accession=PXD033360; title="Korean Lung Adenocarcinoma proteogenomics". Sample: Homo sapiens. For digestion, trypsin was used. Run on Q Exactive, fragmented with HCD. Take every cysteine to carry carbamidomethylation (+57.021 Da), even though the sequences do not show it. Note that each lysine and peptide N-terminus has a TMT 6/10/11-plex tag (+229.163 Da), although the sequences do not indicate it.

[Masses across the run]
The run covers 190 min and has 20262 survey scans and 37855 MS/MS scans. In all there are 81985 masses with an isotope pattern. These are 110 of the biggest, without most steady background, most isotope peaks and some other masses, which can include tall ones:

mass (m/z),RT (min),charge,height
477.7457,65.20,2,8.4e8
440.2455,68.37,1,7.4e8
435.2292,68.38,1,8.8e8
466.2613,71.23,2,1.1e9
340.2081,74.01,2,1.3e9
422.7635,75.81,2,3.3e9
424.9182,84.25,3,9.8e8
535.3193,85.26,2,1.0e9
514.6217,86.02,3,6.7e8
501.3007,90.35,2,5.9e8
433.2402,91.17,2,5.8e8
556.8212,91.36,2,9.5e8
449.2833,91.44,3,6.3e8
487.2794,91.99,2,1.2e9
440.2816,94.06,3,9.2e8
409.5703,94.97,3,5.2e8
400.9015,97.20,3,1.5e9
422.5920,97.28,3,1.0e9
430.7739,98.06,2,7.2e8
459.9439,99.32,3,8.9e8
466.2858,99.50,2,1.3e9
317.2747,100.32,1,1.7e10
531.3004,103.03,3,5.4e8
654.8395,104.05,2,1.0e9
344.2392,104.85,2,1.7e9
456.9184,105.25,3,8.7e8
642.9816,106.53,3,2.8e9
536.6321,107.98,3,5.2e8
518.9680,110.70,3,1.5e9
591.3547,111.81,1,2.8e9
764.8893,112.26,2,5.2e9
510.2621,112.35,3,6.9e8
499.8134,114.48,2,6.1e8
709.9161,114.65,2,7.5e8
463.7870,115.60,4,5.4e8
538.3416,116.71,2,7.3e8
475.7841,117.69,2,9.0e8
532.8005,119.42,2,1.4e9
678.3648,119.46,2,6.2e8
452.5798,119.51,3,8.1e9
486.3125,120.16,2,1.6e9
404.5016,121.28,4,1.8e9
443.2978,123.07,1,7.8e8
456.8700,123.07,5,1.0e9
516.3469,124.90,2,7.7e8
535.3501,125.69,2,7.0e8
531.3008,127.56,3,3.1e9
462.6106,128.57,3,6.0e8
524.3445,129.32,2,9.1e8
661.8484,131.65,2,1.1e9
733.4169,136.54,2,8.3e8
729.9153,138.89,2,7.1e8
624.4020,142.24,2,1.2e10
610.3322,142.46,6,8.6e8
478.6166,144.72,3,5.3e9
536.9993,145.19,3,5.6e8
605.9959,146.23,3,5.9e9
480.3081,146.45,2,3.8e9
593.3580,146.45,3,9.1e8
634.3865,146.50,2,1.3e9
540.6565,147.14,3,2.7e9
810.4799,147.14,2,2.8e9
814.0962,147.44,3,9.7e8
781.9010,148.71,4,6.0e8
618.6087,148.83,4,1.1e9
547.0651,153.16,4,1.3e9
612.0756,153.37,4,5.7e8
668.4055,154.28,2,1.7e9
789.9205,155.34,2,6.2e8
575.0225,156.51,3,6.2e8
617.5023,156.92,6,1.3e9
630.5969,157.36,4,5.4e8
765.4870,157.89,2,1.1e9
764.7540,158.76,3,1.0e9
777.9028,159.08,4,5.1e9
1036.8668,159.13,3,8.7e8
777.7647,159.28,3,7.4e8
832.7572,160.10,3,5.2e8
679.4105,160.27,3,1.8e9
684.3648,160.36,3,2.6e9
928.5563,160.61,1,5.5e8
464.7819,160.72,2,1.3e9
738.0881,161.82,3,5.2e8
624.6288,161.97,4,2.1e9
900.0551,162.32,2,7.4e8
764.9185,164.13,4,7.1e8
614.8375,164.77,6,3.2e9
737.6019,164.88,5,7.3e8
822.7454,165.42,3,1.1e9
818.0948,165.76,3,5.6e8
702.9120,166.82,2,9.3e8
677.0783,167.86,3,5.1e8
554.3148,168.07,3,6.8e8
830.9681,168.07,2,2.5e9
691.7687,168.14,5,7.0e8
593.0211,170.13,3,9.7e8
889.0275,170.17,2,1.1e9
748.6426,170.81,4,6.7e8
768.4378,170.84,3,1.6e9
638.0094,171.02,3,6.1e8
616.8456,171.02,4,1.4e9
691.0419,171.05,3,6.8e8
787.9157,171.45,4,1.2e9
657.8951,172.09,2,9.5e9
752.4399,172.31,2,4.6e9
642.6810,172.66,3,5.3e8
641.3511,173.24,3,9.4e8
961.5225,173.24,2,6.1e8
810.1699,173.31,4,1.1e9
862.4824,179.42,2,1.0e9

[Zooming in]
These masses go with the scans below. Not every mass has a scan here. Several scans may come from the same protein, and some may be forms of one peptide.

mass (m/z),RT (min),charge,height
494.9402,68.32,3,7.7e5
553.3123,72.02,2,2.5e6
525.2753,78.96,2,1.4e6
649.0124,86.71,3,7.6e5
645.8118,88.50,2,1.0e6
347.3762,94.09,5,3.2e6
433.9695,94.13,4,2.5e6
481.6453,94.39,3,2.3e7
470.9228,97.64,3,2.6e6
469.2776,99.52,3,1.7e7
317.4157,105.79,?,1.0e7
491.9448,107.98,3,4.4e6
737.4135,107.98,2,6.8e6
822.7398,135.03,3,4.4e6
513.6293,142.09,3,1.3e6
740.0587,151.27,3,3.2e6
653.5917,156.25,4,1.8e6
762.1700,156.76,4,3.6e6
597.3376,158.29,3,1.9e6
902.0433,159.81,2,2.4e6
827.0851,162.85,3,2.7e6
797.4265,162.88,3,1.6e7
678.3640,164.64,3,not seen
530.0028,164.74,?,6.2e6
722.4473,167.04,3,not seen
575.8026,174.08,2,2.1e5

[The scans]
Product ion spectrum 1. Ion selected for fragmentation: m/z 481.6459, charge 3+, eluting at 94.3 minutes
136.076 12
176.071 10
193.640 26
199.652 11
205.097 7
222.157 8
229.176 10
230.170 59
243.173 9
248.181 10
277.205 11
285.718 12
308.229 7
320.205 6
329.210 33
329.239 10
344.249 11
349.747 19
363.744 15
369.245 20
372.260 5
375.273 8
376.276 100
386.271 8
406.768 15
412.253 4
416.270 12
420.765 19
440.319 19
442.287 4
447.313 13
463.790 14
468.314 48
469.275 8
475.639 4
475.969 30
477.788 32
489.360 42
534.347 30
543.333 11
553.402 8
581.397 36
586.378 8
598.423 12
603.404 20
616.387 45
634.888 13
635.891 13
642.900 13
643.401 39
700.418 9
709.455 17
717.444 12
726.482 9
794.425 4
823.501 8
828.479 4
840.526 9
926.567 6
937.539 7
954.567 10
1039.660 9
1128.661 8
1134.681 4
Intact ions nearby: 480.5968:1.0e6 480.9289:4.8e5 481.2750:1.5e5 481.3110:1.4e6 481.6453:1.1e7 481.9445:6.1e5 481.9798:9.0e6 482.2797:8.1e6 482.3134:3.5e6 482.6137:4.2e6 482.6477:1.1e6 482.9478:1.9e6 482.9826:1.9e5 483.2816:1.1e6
Assignments: 193.64 b1²⁺; 230.17 tag ion; 243.17 b2²⁺; 363.74 b4²⁺; 376.28 y1; 386.27 b1; 412.25 b5-NH3²⁺; 420.77 b5²⁺; 468.31 b2-NH3; 469.28 b6-NH3²⁺; 475.64 parent-H2O³⁺; 475.97 parent-NH3³⁺; 477.79 b6²⁺; 489.36 y2; 581.40 b3-NH3; 586.38 y3-NH3; 598.42 b3; 603.40 y3; 700.42 y4-NH3; 709.46 b4-NH3; 717.44 y4; 726.48 b4; 823.50 b5-NH3; 828.48 y5-NH3; 840.53 b5; 926.57 a6; 937.54 b6-NH3; 954.57 b6
Hits:
* RVIQNNLK - near certain, 99%
From: Nidogen-2 (NID2, Q14112)

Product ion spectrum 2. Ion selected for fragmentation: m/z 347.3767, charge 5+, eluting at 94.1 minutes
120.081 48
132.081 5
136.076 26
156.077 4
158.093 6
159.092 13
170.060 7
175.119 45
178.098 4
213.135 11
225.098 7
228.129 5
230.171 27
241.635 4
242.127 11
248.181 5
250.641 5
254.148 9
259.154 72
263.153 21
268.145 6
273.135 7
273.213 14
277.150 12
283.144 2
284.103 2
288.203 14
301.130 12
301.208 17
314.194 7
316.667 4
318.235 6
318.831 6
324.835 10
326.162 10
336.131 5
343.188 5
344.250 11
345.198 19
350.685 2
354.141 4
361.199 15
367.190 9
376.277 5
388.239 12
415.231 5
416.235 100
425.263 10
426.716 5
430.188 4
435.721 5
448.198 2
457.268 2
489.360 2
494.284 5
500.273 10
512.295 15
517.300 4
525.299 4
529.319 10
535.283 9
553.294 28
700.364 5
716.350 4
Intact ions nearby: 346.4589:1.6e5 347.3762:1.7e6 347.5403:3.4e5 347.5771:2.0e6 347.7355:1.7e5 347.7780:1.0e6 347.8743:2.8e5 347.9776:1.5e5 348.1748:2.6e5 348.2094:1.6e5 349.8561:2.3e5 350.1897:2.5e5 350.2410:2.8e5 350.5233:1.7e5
Assignments: 120.08 immonium F; 136.08 immonium Y; 158.09 y1-NH3; 159.09 immonium W; 175.12 y1; 230.17 tag ion; 250.64 y3-NH3²⁺; 259.15 y3²⁺; 268.15 b3-H2O²⁺; 273.14 int(YH-CO); 273.21 a1; 277.15 b3²⁺; 301.13 int(YH); 301.21 b1; 314.19 y2-NH3; 316.67 y4²⁺; 336.13 int(HTD-H2O); 343.19 int(WR); 350.69 b4²⁺; 354.14 int(HTD); 367.19 y5²⁺; 388.24 a2; 416.24 b2; 426.72 y6-H2O²⁺; 435.72 y6²⁺; 448.20 int(HFY); 500.27 y3-NH3; 517.30 y3; 525.30 a3; 535.28 b3-H2O; 553.29 b3; 700.36 b4; 716.35 y5-NH3
Hits:
* ADHFYHTDWRR - near certain, 99%
From: Nidogen-2 (NID2, Q14112)

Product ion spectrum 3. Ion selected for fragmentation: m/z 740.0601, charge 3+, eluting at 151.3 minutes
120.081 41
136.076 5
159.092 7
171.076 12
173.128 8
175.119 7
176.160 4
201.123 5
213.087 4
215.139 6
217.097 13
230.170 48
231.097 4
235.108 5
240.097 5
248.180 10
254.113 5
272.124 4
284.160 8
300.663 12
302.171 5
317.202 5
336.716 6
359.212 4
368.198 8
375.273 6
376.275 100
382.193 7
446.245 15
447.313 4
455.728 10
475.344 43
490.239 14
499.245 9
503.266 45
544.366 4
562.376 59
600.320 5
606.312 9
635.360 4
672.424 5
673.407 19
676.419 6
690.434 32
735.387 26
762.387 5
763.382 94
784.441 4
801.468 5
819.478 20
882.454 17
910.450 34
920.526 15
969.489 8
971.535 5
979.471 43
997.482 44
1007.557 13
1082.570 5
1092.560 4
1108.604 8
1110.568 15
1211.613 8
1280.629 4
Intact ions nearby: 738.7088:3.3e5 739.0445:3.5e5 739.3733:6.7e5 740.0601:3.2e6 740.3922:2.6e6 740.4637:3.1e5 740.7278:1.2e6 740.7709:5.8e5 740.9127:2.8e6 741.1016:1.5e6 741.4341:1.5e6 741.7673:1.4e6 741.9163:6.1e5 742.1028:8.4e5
Assignments: 120.08 immonium F; 136.08 immonium Y; 173.13 int(SL-CO); 201.12 int(SL); 213.09 int(TE-H2O); 215.14 int(LT); 217.10 int(FS-H2O); 230.17 tag ion; 231.10 int(TE); 235.11 int(FS); 284.16 int(SLT-H2O); 302.17 int(SLT); 317.20 b1; 336.72 y4-H2O²⁺; 376.28 y1; 446.25 b2; 475.34 y2; 503.27 b3; 544.37 y3-H2O; 562.38 y3; 600.32 b4; 672.42 y4-H2O; 673.41 y4-NH3; 690.43 y4; 735.39 a5; 763.38 b5; 801.47 y5-H2O; 819.48 y5; 882.45 a6; 910.45 b6; 920.53 y6; 969.49 a7; 979.47 b7-H2O; 997.48 b7; 1007.56 y7; 1082.57 a8; 1092.56 b8-H2O; 1108.60 y8; 1110.57 b8; 1211.61 b9; 1280.63 b10-H2O
Hits:
* SEGPYFSLTSTEQSVK - near certain, 99%
From: Nidogen-2 (NID2, Q14112)

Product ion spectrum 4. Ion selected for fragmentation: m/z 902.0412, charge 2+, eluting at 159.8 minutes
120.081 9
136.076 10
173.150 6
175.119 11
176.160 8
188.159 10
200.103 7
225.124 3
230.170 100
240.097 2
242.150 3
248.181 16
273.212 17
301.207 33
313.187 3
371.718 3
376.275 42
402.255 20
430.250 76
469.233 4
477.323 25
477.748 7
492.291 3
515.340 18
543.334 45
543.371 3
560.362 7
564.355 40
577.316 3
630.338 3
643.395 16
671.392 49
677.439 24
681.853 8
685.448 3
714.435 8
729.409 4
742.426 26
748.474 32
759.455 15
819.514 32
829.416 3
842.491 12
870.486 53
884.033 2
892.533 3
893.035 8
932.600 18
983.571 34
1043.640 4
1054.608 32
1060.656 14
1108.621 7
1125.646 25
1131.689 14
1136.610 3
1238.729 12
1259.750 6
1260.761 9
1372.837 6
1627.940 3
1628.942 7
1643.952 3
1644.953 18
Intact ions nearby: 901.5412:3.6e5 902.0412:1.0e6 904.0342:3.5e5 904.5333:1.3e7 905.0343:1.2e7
Assignments: 200.10 int(QA); 230.17 tag ion; 242.15 int(LQ); 273.21 a1; 301.21 b1; 313.19 int(LQA); 376.28 y1; 402.26 a2; 430.25 b2; 477.32 y2; 515.34 a3; 543.33 b3; 564.36 y3; 643.40 a4; 671.39 b4; 677.44 y4; 714.44 a5; 742.43 b5; 748.47 y5; 819.51 y6; 842.49 a6; 870.49 b6; 892.53 parent-H2O²⁺; 893.04 parent-NH3²⁺; 932.60 y7; 983.57 b7; 1054.61 b8; 1060.66 y8; 1108.62 b9-NH3; 1125.65 b9; 1131.69 y9; 1238.73 b10; 1259.75 y10; 1260.76 y10 iso1; 1372.84 y11
Hits:
* AELQAQLAALSTK isolated at M+1 - near certain, 99%
From: Golgin subfamily A member 3 (GOLGA3, Q08378)

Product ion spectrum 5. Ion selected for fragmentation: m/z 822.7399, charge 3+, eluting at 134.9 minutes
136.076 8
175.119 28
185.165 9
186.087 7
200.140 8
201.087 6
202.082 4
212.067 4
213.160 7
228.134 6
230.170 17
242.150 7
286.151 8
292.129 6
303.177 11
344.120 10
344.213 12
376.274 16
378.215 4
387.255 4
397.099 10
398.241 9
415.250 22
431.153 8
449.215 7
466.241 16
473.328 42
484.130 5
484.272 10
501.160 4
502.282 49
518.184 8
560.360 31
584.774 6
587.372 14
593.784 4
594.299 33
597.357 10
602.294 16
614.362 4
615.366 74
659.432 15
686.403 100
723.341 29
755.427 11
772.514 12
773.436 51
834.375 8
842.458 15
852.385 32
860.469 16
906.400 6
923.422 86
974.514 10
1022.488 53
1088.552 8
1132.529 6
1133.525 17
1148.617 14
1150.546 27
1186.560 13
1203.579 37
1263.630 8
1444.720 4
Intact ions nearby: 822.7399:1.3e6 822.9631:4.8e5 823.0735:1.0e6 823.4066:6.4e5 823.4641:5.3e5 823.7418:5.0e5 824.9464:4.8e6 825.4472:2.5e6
Assignments: 136.08 immonium Y; 175.12 y1; 200.14 int(QV-CO); 201.09 int(AE); 202.08 int(SN); 228.13 int(QV); 230.17 tag ion; 242.15 int(LQ); 286.15 y2-NH3; 292.13 int(QY); 303.18 y2; 344.12 int(NND); 344.21 b1; 387.26 a2; 415.25 b2; 431.15 int(SNND); 449.22 y3-NH3; 466.24 y3; 484.27 b3-H2O; 502.28 b3; 587.37 a4; 594.30 y4; 597.36 b4-H2O; 615.37 b4; 686.40 b5; 723.34 y5; 755.43 b6-H2O; 773.44 b6; 834.38 y6-H2O; 842.46 b7-H2O; 852.39 y6; 860.47 b7; 906.40 y7-NH3; 923.42 y7; 974.51 b8; 1022.49 y8; 1088.55 b9; 1132.53 y9-H2O; 1133.53 y9-NH3; 1150.55 y9; 1186.56 b10-NH3; 1203.58 b10; 1263.63 y10; 1444.72 b12
Hits:
* NASLASSNNDLQVAEEQYQR - near certain, 99%
From: Golgin subfamily A member 3 (GOLGA3, Q08378)

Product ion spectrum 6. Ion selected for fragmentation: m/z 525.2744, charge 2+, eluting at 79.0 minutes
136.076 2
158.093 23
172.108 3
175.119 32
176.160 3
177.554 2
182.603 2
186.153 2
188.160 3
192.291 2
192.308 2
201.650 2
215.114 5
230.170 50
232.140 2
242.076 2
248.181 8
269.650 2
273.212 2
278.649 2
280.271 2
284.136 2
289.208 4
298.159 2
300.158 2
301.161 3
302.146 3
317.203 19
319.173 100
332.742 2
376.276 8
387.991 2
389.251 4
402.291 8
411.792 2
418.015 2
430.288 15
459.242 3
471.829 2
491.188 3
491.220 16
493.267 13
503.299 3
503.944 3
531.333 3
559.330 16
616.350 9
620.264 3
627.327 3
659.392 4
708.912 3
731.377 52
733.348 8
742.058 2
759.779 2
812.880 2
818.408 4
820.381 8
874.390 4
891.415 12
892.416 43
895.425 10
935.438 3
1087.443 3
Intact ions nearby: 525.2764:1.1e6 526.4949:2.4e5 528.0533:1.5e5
Assignments: 158.09 y1-NH3; 175.12 y1; 215.11 y2-NH3; 230.17 tag ion; 232.14 y2; 289.21 a1; 300.16 int(LEG); 301.16 y3-H2O; 302.15 y3-NH3; 317.20 b1; 319.17 y3; 402.29 a2; 430.29 b2; 491.22 y5; 531.33 a3; 559.33 b3; 616.35 b4; 620.26 y6; 731.38 b5; 733.35 y7; 818.41 b6
Hits:
* SLEGDSGR - near certain, 99%
From: Fatty acid synthase (FASN, P49327)

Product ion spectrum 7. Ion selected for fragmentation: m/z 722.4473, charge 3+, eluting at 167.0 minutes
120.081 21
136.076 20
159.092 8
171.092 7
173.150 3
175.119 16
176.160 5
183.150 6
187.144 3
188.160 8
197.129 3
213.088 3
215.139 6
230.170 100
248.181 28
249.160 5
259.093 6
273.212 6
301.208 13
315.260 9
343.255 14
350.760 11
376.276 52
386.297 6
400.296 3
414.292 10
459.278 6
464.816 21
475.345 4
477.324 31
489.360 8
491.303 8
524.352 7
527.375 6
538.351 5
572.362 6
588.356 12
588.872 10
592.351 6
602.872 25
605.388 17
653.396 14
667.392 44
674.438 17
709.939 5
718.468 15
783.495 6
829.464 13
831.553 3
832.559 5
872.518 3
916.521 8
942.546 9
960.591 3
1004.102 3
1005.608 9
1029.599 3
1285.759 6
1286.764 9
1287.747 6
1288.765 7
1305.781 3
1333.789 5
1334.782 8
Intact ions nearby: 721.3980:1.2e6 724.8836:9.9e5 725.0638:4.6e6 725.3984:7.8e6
Assignments: 120.08 immonium F; 230.17 tag ion; 315.26 a1; 343.26 b1; 350.76 b2²⁺; 376.28 y1; 400.30 b3²⁺; 464.82 b4²⁺; 477.32 y2; 538.35 b5²⁺; 588.36 y3-NH3; 602.87 b6²⁺; 605.39 y3; 667.39 b7²⁺; 718.47 y4; 831.55 y5; 832.56 y5 iso1; 960.59 y6; 1305.78 a7; 1333.79 b7; 1334.78 b7 iso1
Hits:
* IKVEFEELLQTK isolated at M+1 - near certain, 99%
From: PDZ domain-containing protein 8 (PDZD8, Q8NEN9)

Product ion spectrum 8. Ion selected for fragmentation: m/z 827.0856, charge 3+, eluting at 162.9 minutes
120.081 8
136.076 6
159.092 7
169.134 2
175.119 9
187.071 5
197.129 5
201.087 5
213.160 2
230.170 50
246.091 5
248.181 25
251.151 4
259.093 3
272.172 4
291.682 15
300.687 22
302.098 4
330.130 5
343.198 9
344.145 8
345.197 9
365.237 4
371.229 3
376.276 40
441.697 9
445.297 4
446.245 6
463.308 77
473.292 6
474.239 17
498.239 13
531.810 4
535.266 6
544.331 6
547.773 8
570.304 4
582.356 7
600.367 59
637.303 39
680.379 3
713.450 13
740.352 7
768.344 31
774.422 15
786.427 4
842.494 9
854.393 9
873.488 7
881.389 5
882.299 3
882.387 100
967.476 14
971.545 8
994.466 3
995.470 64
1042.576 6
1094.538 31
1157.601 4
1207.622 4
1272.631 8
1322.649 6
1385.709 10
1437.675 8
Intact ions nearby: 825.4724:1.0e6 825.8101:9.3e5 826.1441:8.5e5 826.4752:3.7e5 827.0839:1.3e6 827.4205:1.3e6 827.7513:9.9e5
Assignments: 136.08 immonium Y; 187.07 int(DA); 201.09 int(AE); 213.16 int(LV); 230.17 tag ion; 246.09 int(MN); 251.15 int(IH); 259.09 int(EE); 291.68 y3-H2O²⁺; 300.69 y3²⁺; 302.10 int(DDA); 330.13 int(AEE); 344.15 int(LDD); 345.20 b1; 376.28 y1; 445.30 y2-H2O; 446.25 a2; 463.31 y2; 474.24 b2; 570.30 y8-H2O²⁺; 582.36 y3-H2O; 600.37 y3; 637.30 b3; 713.45 y4; 740.35 a4; 768.34 b4; 842.49 y5; 854.39 a5; 882.39 b5; 967.48 a6; 995.47 b6; 1042.58 y7; 1094.54 b7; 1157.60 y8; 1207.62 b8; 1272.63 y9; 1322.65 b9; 1385.71 y10; 1437.68 b10
Hits:
* DEYMNLVLDDAEEIHSK - near certain, 99%
From: Small nuclear ribonucleoprotein E (SNRPE, P62304)

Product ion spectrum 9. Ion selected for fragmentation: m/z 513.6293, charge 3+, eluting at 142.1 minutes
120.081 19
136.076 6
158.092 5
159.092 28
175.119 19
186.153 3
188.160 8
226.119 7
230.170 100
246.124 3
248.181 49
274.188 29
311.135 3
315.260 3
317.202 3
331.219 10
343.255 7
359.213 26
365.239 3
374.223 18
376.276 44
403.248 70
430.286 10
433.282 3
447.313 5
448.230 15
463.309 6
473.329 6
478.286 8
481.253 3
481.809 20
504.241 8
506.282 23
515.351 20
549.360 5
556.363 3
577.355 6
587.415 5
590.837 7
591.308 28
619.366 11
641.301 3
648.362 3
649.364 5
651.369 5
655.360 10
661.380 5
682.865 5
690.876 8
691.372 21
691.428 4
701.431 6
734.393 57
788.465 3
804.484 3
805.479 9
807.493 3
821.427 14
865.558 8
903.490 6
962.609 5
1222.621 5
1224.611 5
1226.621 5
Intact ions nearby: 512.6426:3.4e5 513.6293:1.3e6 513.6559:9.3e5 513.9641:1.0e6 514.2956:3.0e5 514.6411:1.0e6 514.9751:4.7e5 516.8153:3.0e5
Assignments: 120.08 immonium F; 159.09 immonium W; 230.17 tag ion; 331.22 a1; 359.21 b1; 376.28 y1; 403.25 y4²⁺; 478.29 a2; 506.28 b2; 515.35 y2-NH3; 590.84 y7²⁺; 619.37 b3; 701.43 y3-NH3; 734.39 b4; 788.47 y4-NH3; 821.43 b5; 903.49 y5-NH3
Hits:
* EFLDSWRK - near certain, 99%
From: DNA ligase 4 (LIG4, P49917)

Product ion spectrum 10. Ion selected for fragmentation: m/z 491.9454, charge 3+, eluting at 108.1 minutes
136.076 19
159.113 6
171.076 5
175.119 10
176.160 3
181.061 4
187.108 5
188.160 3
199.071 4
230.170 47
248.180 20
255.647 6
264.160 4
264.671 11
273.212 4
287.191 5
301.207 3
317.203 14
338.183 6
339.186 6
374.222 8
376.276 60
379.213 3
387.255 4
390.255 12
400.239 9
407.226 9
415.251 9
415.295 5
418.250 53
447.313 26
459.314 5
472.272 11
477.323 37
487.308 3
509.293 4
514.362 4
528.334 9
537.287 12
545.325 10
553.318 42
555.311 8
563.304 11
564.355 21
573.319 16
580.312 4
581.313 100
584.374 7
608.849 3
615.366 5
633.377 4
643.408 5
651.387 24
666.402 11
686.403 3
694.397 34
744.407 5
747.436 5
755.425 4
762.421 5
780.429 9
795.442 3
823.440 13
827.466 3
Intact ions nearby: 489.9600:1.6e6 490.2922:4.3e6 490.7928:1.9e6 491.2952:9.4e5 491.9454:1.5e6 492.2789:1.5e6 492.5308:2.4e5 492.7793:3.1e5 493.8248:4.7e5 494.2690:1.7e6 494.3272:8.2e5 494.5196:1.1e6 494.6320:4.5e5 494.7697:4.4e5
Assignments: 136.08 immonium Y; 230.17 tag ion; 317.20 b1; 376.28 y1; 390.26 a2; 400.24 b2-H2O; 418.25 b2; 459.31 y2-H2O; 477.32 y2; 553.32 a3; 563.30 b3-H2O; 564.36 y3; 581.31 b3; 633.38 y4-H2O; 651.39 y4; 666.40 a4; 694.40 b4; 762.42 y5-H2O; 780.43 y5; 795.44 a5; 823.44 b5
Hits:
* STYIESSTK - near certain, 99%
From: Putative lipid scramblase CLPTM1 (CLPTM1, O96005)

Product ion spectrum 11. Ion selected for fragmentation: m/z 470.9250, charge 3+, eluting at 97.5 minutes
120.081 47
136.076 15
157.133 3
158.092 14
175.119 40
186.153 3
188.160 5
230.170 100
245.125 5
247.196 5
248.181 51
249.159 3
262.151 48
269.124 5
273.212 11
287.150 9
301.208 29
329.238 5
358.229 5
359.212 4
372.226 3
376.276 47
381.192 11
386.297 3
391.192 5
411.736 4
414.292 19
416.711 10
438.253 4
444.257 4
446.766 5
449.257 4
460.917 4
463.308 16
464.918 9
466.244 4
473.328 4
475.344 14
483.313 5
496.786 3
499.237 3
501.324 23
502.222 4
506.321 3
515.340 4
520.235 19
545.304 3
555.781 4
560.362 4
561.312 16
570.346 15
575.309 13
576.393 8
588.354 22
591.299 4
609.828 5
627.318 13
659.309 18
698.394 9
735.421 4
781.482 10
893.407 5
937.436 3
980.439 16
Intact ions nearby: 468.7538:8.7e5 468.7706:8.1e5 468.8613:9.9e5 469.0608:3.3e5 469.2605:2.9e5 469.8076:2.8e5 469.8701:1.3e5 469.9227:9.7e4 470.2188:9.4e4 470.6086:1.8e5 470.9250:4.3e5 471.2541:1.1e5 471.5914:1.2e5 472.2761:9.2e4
Assignments: 120.08 immonium F; 158.09 y1-NH3; 175.12 y1; 230.17 tag ion; 245.13 y2-NH3; 262.15 y2; 273.21 a1; 301.21 b1; 386.30 a2; 391.19 y3; 414.29 b2; 464.92 parent-H2O³⁺; 473.33 a3; 483.31 b3-H2O; 499.24 y8²⁺; 501.32 b3; 502.22 y4-H2O; 520.24 y4; 555.78 y9²⁺; 560.36 a4; 570.35 b4-H2O; 575.31 b8²⁺; 588.35 b4; 659.31 y5-NH3; 735.42 b5; 893.41 y7-NH3; 980.44 y8-NH3
Hits:
* ALSSFREESR - near certain, 99%
From: Gigaxonin (GAN, Q9H2C0)

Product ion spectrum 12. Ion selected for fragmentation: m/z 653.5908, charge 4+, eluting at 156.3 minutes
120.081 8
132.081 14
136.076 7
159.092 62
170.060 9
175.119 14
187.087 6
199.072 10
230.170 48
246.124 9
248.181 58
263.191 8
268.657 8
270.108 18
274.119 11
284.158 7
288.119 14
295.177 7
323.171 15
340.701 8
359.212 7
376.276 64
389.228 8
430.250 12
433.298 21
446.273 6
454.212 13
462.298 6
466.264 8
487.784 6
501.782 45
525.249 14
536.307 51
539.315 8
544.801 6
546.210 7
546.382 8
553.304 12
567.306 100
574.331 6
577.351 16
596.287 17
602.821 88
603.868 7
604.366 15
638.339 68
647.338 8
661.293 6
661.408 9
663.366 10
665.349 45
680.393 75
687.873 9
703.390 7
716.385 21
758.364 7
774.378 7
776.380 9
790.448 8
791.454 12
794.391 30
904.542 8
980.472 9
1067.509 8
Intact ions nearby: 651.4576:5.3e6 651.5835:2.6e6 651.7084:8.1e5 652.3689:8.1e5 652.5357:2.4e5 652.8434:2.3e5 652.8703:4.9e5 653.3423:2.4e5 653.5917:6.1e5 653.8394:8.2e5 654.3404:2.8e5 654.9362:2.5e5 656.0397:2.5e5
Assignments: 159.09 immonium W; 230.17 tag ion; 246.12 int(SW-CO); 268.66 y2²⁺; 274.12 int(SW); 284.16 b3²⁺; 323.17 int(PPGA); 340.70 b4²⁺; 359.21 b1; 376.28 y1; 389.23 b5²⁺; 430.25 b2; 454.21 int(PPGAM); 466.26 b7²⁺; 501.78 b8²⁺; 525.25 y6-H2O²⁺; 536.31 y2; 539.32 a3; 567.31 b3; 602.82 b10²⁺; 638.34 b11²⁺; 647.34 y3-H2O; 665.35 y3; 680.39 b4; 687.87 b12²⁺; 716.39 b13²⁺; 776.38 y4-H2O; 794.39 y4; 980.47 y5; 1067.51 y6
Hits:
* EAHLPPGAMAAVGLSWEECK - near certain, 99%
From: Fatty acid synthase (FASN, P49327)

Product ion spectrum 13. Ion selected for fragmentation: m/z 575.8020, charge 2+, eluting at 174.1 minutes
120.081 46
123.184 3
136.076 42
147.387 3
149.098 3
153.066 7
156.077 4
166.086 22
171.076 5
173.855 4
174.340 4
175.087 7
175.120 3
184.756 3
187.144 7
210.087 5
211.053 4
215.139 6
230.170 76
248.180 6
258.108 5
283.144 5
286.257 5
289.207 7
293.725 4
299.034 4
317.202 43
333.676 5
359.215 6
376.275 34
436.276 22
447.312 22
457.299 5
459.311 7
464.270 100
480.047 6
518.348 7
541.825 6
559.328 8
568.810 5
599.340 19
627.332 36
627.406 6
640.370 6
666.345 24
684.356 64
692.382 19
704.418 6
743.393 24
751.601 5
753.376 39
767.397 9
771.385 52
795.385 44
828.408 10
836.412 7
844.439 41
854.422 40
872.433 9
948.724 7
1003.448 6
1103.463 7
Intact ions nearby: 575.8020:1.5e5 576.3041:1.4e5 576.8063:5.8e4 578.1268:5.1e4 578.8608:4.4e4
Assignments: 120.08 immonium F; 136.08 immonium Y; 166.09 y1; 187.14 int(TL-CO); 215.14 int(TL); 230.17 tag ion; 289.21 a1; 317.20 b1; 436.28 a2; 464.27 b2; 599.34 a3; 627.33 b3; 666.35 b4-H2O; 684.36 b4; 743.39 a5; 753.38 b5-H2O; 771.39 b5; 844.44 a6; 854.42 b6-H2O; 872.43 b6
Hits:
* SFYGSTLF - near certain, 99%
From: Fatty acid synthase (FASN, P49327)

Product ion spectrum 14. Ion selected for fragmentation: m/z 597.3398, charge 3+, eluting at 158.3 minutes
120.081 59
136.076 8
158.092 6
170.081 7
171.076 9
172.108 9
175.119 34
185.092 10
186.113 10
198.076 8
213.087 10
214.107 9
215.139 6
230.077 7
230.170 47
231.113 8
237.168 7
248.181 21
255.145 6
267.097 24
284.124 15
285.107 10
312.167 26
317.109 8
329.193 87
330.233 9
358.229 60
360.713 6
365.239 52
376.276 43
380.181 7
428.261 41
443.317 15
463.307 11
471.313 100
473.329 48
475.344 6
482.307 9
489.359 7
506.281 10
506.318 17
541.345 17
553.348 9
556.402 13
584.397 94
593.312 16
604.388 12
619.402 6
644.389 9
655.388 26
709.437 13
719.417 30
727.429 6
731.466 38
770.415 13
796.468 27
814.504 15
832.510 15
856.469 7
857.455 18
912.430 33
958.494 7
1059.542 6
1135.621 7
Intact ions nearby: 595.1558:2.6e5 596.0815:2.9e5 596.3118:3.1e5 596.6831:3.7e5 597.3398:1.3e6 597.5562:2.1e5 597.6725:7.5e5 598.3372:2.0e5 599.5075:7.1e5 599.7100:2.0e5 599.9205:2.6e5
Assignments: 120.08 immonium F; 158.09 y1-NH3; 175.12 y1; 230.08 int(DN); 230.17 tag ion; 312.17 y3-NH3; 317.11 int(SDN); 329.19 y3; 330.23 a1; 358.23 b1; 428.26 y4; 443.32 a2; 471.31 b2; 541.35 y5; 556.40 a3; 584.40 b3; 655.39 y6; 731.47 b4; 770.42 y7; 814.50 b5-H2O; 832.51 b5; 857.46 y8; 958.49 y9; 1059.54 y10; 1135.62 b8
Hits:
* QLIFTTSDNLVPGR - near certain, 99%
From: Nuclear receptor subfamily 2 group C member 2 (NR2C2, P49116)

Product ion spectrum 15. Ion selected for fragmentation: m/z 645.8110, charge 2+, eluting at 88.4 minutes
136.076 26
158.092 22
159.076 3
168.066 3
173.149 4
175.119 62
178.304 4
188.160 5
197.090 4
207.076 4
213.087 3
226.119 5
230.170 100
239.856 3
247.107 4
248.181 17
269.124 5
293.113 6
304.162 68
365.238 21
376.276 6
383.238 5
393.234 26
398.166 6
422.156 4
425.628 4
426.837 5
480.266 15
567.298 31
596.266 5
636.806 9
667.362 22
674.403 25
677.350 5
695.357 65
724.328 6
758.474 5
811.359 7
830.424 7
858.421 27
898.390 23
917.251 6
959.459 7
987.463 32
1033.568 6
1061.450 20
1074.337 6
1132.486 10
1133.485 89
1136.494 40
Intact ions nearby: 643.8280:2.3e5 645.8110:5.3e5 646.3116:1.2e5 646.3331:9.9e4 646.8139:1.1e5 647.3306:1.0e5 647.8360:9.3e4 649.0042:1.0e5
Assignments: 136.08 immonium Y; 158.09 y1-NH3; 175.12 y1; 230.17 tag ion; 293.11 int(YE); 304.16 y2; 365.24 a1; 393.23 b1; 422.16 int(YEE); 480.27 b2; 567.30 b3; 596.27 y4; 636.81 parent-H2O²⁺; 667.36 a4; 677.35 b4-H2O; 695.36 b4; 724.33 y5; 811.36 y6; 830.42 a5; 858.42 b5; 898.39 y7; 987.46 b6
Hits:
* YSSQYEER - near certain, 99%
From: Protein CASP (CUX1, Q13948)

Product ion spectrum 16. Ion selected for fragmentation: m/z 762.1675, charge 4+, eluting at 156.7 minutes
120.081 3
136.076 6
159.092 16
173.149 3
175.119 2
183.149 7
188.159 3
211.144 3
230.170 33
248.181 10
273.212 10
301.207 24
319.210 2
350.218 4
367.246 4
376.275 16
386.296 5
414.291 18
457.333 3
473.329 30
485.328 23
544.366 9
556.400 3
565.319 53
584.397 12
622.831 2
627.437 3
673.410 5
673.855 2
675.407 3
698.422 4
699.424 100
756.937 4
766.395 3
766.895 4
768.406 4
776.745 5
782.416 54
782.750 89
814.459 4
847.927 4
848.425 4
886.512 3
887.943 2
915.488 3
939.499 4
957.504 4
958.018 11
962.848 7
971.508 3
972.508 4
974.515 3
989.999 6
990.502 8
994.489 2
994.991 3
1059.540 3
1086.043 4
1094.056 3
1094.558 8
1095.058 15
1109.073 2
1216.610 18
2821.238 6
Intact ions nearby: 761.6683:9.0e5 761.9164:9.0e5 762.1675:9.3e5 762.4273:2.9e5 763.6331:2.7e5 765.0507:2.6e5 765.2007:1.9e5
Assignments: 136.08 immonium Y; 159.09 immonium W; 183.15 int(PI-CO); 211.14 int(PI); 230.17 tag ion; 273.21 a1; 301.21 b1; 367.25 int(PIR); 376.28 y1; 386.30 a2; 414.29 b2; 457.33 a3; 473.33 y2; 485.33 b3; 544.37 y3; 556.40 a4; 565.32 y7²⁺; 584.40 b4; 622.83 y8²⁺; 673.41 y4; 675.41 b11²⁺; 699.42 b5; 756.94 b12²⁺; 766.40 y10²⁺; 766.90 y10²⁺ iso1; 782.42 y17³⁺; 782.75 y17³⁺ iso1; 847.93 y11²⁺; 848.43 y11²⁺ iso1; 958.02 b15²⁺; 990.00 y14²⁺; 990.50 y14²⁺ iso1; 1059.54 y15-NH3²⁺
Hits:
* AIAVDPIRGNLYWTDWNREAPK isolated at M+2 - near certain, 99%
From: Nidogen-2 (NID2, Q14112)

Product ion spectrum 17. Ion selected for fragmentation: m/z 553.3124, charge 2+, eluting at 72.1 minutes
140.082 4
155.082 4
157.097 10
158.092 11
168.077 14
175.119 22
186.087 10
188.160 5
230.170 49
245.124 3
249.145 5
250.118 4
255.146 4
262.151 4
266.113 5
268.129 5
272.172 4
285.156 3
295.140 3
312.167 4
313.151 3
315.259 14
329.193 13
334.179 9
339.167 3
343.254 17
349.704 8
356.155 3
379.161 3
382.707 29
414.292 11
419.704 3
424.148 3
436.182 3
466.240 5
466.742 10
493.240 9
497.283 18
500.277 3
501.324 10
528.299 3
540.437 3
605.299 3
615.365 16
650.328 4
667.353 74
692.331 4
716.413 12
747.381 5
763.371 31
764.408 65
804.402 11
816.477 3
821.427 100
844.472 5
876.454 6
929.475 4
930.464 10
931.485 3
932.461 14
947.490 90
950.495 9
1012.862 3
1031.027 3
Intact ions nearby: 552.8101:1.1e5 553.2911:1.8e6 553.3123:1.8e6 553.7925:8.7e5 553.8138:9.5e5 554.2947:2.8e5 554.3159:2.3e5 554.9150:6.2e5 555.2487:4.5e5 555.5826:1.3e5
Assignments: 158.09 y1-NH3; 175.12 y1; 230.17 tag ion; 245.12 y2-NH3; 262.15 y2; 315.26 a1; 343.25 b1; 414.29 b2; 501.32 b3; 605.30 y5; 615.37 b4; 692.33 y6; 716.41 b5; 763.37 y7; 816.48 a6; 844.47 b6
Hits:
* IASNTQSR - near certain, 99%
From: Chitinase-3-like protein 1 (CHI3L1, P36222)

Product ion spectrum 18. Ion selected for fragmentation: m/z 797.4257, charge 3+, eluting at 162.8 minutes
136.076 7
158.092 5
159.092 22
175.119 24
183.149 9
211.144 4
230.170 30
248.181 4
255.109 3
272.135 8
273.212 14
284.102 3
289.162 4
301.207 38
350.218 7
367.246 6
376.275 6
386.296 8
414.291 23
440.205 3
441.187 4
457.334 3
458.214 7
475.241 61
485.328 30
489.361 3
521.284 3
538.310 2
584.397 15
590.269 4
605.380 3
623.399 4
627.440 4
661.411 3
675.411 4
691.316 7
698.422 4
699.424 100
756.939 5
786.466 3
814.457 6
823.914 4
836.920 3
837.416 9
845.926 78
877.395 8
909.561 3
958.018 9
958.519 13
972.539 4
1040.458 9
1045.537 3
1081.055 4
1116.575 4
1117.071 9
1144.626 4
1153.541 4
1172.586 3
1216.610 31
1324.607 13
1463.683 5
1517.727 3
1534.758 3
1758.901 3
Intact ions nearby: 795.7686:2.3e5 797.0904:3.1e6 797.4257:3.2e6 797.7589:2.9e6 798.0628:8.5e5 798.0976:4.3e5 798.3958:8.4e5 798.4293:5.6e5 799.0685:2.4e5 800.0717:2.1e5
Assignments: 136.08 immonium Y; 158.09 y1-NH3; 159.09 immonium W; 175.12 y1; 183.15 int(PI-CO); 211.14 int(PI); 230.17 tag ion; 272.14 y2-NH3; 273.21 a1; 289.16 y2; 301.21 b1; 367.25 int(PIR); 386.30 a2; 414.29 b2; 457.33 a3; 458.21 y3-NH3; 475.24 y3; 485.33 b3; 538.31 int(PIRGN); 584.40 b4; 590.27 y4; 675.41 b11²⁺; 691.32 y5; 699.42 b5; 756.94 b12²⁺; 836.92 y13-H2O²⁺; 837.42 y13-NH3²⁺; 845.93 y13²⁺; 877.40 y6; 909.56 b7; 958.02 b15²⁺; 958.52 b15²⁺ iso1; 1040.46 y7; 1153.54 y8; 1324.61 y10; 1463.68 y11-NH3
Hits:
* AIAVDPIRGNLYWTDWNR isolated at M+1 - near certain, 99%
From: Nidogen-2 (NID2, Q14112)

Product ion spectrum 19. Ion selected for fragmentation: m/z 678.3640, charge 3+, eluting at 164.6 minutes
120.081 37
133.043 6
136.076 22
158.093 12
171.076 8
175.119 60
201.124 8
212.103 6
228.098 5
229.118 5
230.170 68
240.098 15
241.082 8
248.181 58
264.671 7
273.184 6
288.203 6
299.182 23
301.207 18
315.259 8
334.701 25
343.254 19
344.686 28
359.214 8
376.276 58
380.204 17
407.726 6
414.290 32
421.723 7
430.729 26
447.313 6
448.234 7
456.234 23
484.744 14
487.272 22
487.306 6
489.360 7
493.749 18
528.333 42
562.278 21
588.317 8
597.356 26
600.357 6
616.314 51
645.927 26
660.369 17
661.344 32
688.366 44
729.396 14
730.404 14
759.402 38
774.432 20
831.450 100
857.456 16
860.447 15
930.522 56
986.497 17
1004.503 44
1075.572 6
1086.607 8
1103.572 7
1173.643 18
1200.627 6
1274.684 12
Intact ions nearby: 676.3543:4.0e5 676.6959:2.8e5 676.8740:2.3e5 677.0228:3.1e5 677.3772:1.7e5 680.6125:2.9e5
Assignments: 133.04 immonium C(cam); 158.09 y1-NH3; 175.12 y1; 230.17 tag ion; 288.20 y2; 301.21 b1; 414.29 b2; 448.23 y3; 528.33 b3; 562.28 y4; 660.37 a4; 661.34 y5; 688.37 b4; 759.40 b5; 774.43 y6; 831.45 y7; 860.45 b6; 930.52 y8; 986.50 b8-H2O; 1004.50 b8; 1075.57 a9; 1086.61 y10; 1103.57 b9; 1173.64 y11; 1274.68 y12
Hits:
* AINCATSGVVGLVNCLR - near certain, 99%
From: Fatty acid synthase (FASN, P49327)

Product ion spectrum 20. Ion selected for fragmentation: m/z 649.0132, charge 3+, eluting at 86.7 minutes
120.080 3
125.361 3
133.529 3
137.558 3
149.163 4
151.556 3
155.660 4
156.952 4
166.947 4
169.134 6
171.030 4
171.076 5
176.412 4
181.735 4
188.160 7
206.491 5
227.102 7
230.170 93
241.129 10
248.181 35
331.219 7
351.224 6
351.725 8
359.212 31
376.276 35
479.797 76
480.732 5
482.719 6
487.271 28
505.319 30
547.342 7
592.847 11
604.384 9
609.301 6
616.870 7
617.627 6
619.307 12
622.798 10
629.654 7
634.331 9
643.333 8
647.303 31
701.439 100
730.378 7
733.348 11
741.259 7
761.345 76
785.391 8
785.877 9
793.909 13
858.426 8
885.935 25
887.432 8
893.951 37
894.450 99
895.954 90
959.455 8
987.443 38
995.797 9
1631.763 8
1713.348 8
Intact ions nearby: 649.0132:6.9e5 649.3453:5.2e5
Assignments: 227.10 int(PE); 230.17 tag ion; 331.22 a1; 351.22 y4²⁺; 359.21 b1; 376.28 y1; 479.80 y6²⁺; 487.27 b2; 505.32 y2; 592.85 y8²⁺; 604.38 y3; 619.31 a3; 622.80 b8²⁺; 643.33 parent-NH3³⁺; 647.30 b3; 701.44 y4; 733.35 a4; 761.35 b4; 793.91 y11²⁺; 987.44 b6
Hits:
* EQCNPETRPVEK - near certain, 99%
From: Zinc finger HIT domain-containing protein 3 (ZNHIT3, Q15649)

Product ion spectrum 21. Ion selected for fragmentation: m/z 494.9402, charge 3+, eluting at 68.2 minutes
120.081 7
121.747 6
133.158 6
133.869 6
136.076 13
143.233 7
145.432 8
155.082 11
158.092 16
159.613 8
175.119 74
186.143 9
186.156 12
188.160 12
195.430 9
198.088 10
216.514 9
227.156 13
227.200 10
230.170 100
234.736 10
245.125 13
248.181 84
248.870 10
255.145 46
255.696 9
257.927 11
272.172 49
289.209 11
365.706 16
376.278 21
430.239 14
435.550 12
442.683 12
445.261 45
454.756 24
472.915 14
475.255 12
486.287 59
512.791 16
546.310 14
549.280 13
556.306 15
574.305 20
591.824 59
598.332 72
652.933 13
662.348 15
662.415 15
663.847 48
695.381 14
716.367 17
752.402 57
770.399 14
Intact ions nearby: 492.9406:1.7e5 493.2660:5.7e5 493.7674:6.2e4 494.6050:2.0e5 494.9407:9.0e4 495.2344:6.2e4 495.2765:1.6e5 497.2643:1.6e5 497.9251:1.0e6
Assignments: 158.09 y1-NH3; 175.12 y1; 230.17 tag ion; 255.15 y2-NH3; 272.17 y2; 289.21 a1; 365.71 b5²⁺; 430.24 y4; 445.26 b3; 454.76 y9²⁺; 546.31 a4; 574.31 b4; 598.33 y6; 695.38 y7; 752.40 y8; 770.40 b6-NH3
Hits:
* SGAERGPPASAPR isolated at M+1 - near certain, 99%
From: von Willebrand factor A domain-containing protein 1 (VWA1, Q6PCB0)

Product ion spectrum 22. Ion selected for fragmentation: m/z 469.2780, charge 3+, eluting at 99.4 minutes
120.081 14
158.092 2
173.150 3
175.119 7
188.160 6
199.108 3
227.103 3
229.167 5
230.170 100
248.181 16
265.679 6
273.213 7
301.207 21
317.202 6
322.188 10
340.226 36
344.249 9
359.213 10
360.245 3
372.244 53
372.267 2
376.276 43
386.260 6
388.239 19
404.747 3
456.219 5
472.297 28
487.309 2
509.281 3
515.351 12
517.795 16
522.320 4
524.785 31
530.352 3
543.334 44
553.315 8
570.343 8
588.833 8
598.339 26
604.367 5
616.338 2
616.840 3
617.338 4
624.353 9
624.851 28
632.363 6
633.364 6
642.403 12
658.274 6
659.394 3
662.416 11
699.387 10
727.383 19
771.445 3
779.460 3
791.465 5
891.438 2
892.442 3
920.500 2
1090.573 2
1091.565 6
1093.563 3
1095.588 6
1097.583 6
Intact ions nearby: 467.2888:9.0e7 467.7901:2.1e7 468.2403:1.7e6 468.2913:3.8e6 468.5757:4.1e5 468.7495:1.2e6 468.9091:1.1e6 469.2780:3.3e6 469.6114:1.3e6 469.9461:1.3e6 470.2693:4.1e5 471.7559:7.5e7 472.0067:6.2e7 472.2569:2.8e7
Assignments: 120.08 immonium F; 230.17 tag ion; 273.21 a1; 301.21 b1; 340.23 y3²⁺; 344.25 a2; 372.24 b2; 376.28 y1; 404.75 y4²⁺; 509.28 y6-NH3²⁺; 515.35 y2-NH3; 517.80 y6²⁺; 553.32 y7²⁺; 570.34 a4; 598.34 b4; 662.42 y3-NH3; 699.39 a5; 727.38 b5; 791.47 y4-NH3; 920.50 y5-NH3
Hits:
* AAPEEFRK - near certain, 99%
From: Immunoglobulin-binding protein 1 (IGBP1, P78318)

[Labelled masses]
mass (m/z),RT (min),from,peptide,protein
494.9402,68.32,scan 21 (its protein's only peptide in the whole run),SGAERGPPASAPR isolated at M+1,VWA1 (rests on one peptide)
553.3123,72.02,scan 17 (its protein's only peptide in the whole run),IASNTQSR,CHI3L1 (rests on one peptide)
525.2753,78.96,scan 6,SLEGDSGR,FASN
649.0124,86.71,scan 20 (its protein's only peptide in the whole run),EQCNPETRPVEK,ZNHIT3 (rests on one peptide)
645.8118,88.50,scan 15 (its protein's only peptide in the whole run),YSSQYEER,CUX1 (rests on one peptide)
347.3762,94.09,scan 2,ADHFYHTDWRR,NID2
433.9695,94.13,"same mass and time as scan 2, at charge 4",ADHFYHTDWRR,NID2
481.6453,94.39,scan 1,RVIQNNLK,NID2
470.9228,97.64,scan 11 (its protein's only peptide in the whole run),ALSSFREESR,GAN (rests on one peptide)
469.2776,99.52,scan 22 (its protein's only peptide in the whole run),AAPEEFRK,IGBP1 (rests on one peptide)
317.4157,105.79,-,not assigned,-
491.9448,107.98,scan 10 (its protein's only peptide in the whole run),STYIESSTK,CLPTM1 (rests on one peptide)
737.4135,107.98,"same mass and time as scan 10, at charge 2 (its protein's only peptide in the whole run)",STYIESSTK,CLPTM1 (rests on one peptide)
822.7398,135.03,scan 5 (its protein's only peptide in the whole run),NASLASSNNDLQVAEEQYQR,GOLGA3 (rests on one peptide)
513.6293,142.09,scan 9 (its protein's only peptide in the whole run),EFLDSWRK,LIG4 (rests on one peptide)
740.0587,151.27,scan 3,SEGPYFSLTSTEQSVK,NID2
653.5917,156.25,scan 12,EAHLPPGAMAAVGLSWEECK,FASN
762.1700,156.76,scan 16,AIAVDPIRGNLYWTDWNREAPK isolated at M+2,NID2
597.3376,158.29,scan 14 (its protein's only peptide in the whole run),QLIFTTSDNLVPGR,NR2C2 (rests on one peptide)
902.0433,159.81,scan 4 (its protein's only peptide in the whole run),AELQAQLAALSTK isolated at M+1,GOLGA3 (rests on one peptide)
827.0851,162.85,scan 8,DEYMNLVLDDAEEIHSK,SNRPE
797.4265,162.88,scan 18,AIAVDPIRGNLYWTDWNR isolated at M+1,NID2
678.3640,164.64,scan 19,AINCATSGVVGLVNCLR,FASN
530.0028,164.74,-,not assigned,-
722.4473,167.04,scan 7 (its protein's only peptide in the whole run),IKVEFEELLQTK isolated at M+1,PDZD8 (rests on one peptide)
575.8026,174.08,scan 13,SFYGSTLF,FASN

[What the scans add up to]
- Scans 1, 2, 3, 16 and 18: 5 peptides of Nidogen-2 (NID2, Q14112). These scans cover residues 237-252, 1233-1254, 1309-1316 and 1325-1335 of its 1375 residues.
- Scans 4 and 5: 2 peptides of Golgin subfamily A member 3 (GOLGA3, Q08378). These scans cover residues 436-448 and 495-514 of its 1498 residues.
- Scans 6, 12, 13 and 19: 4 peptides of Fatty acid synthase (FASN, P49327). These scans cover residues 612-631, 1012-1019, 1394-1401 and 1445-1461 of its 2511 residues.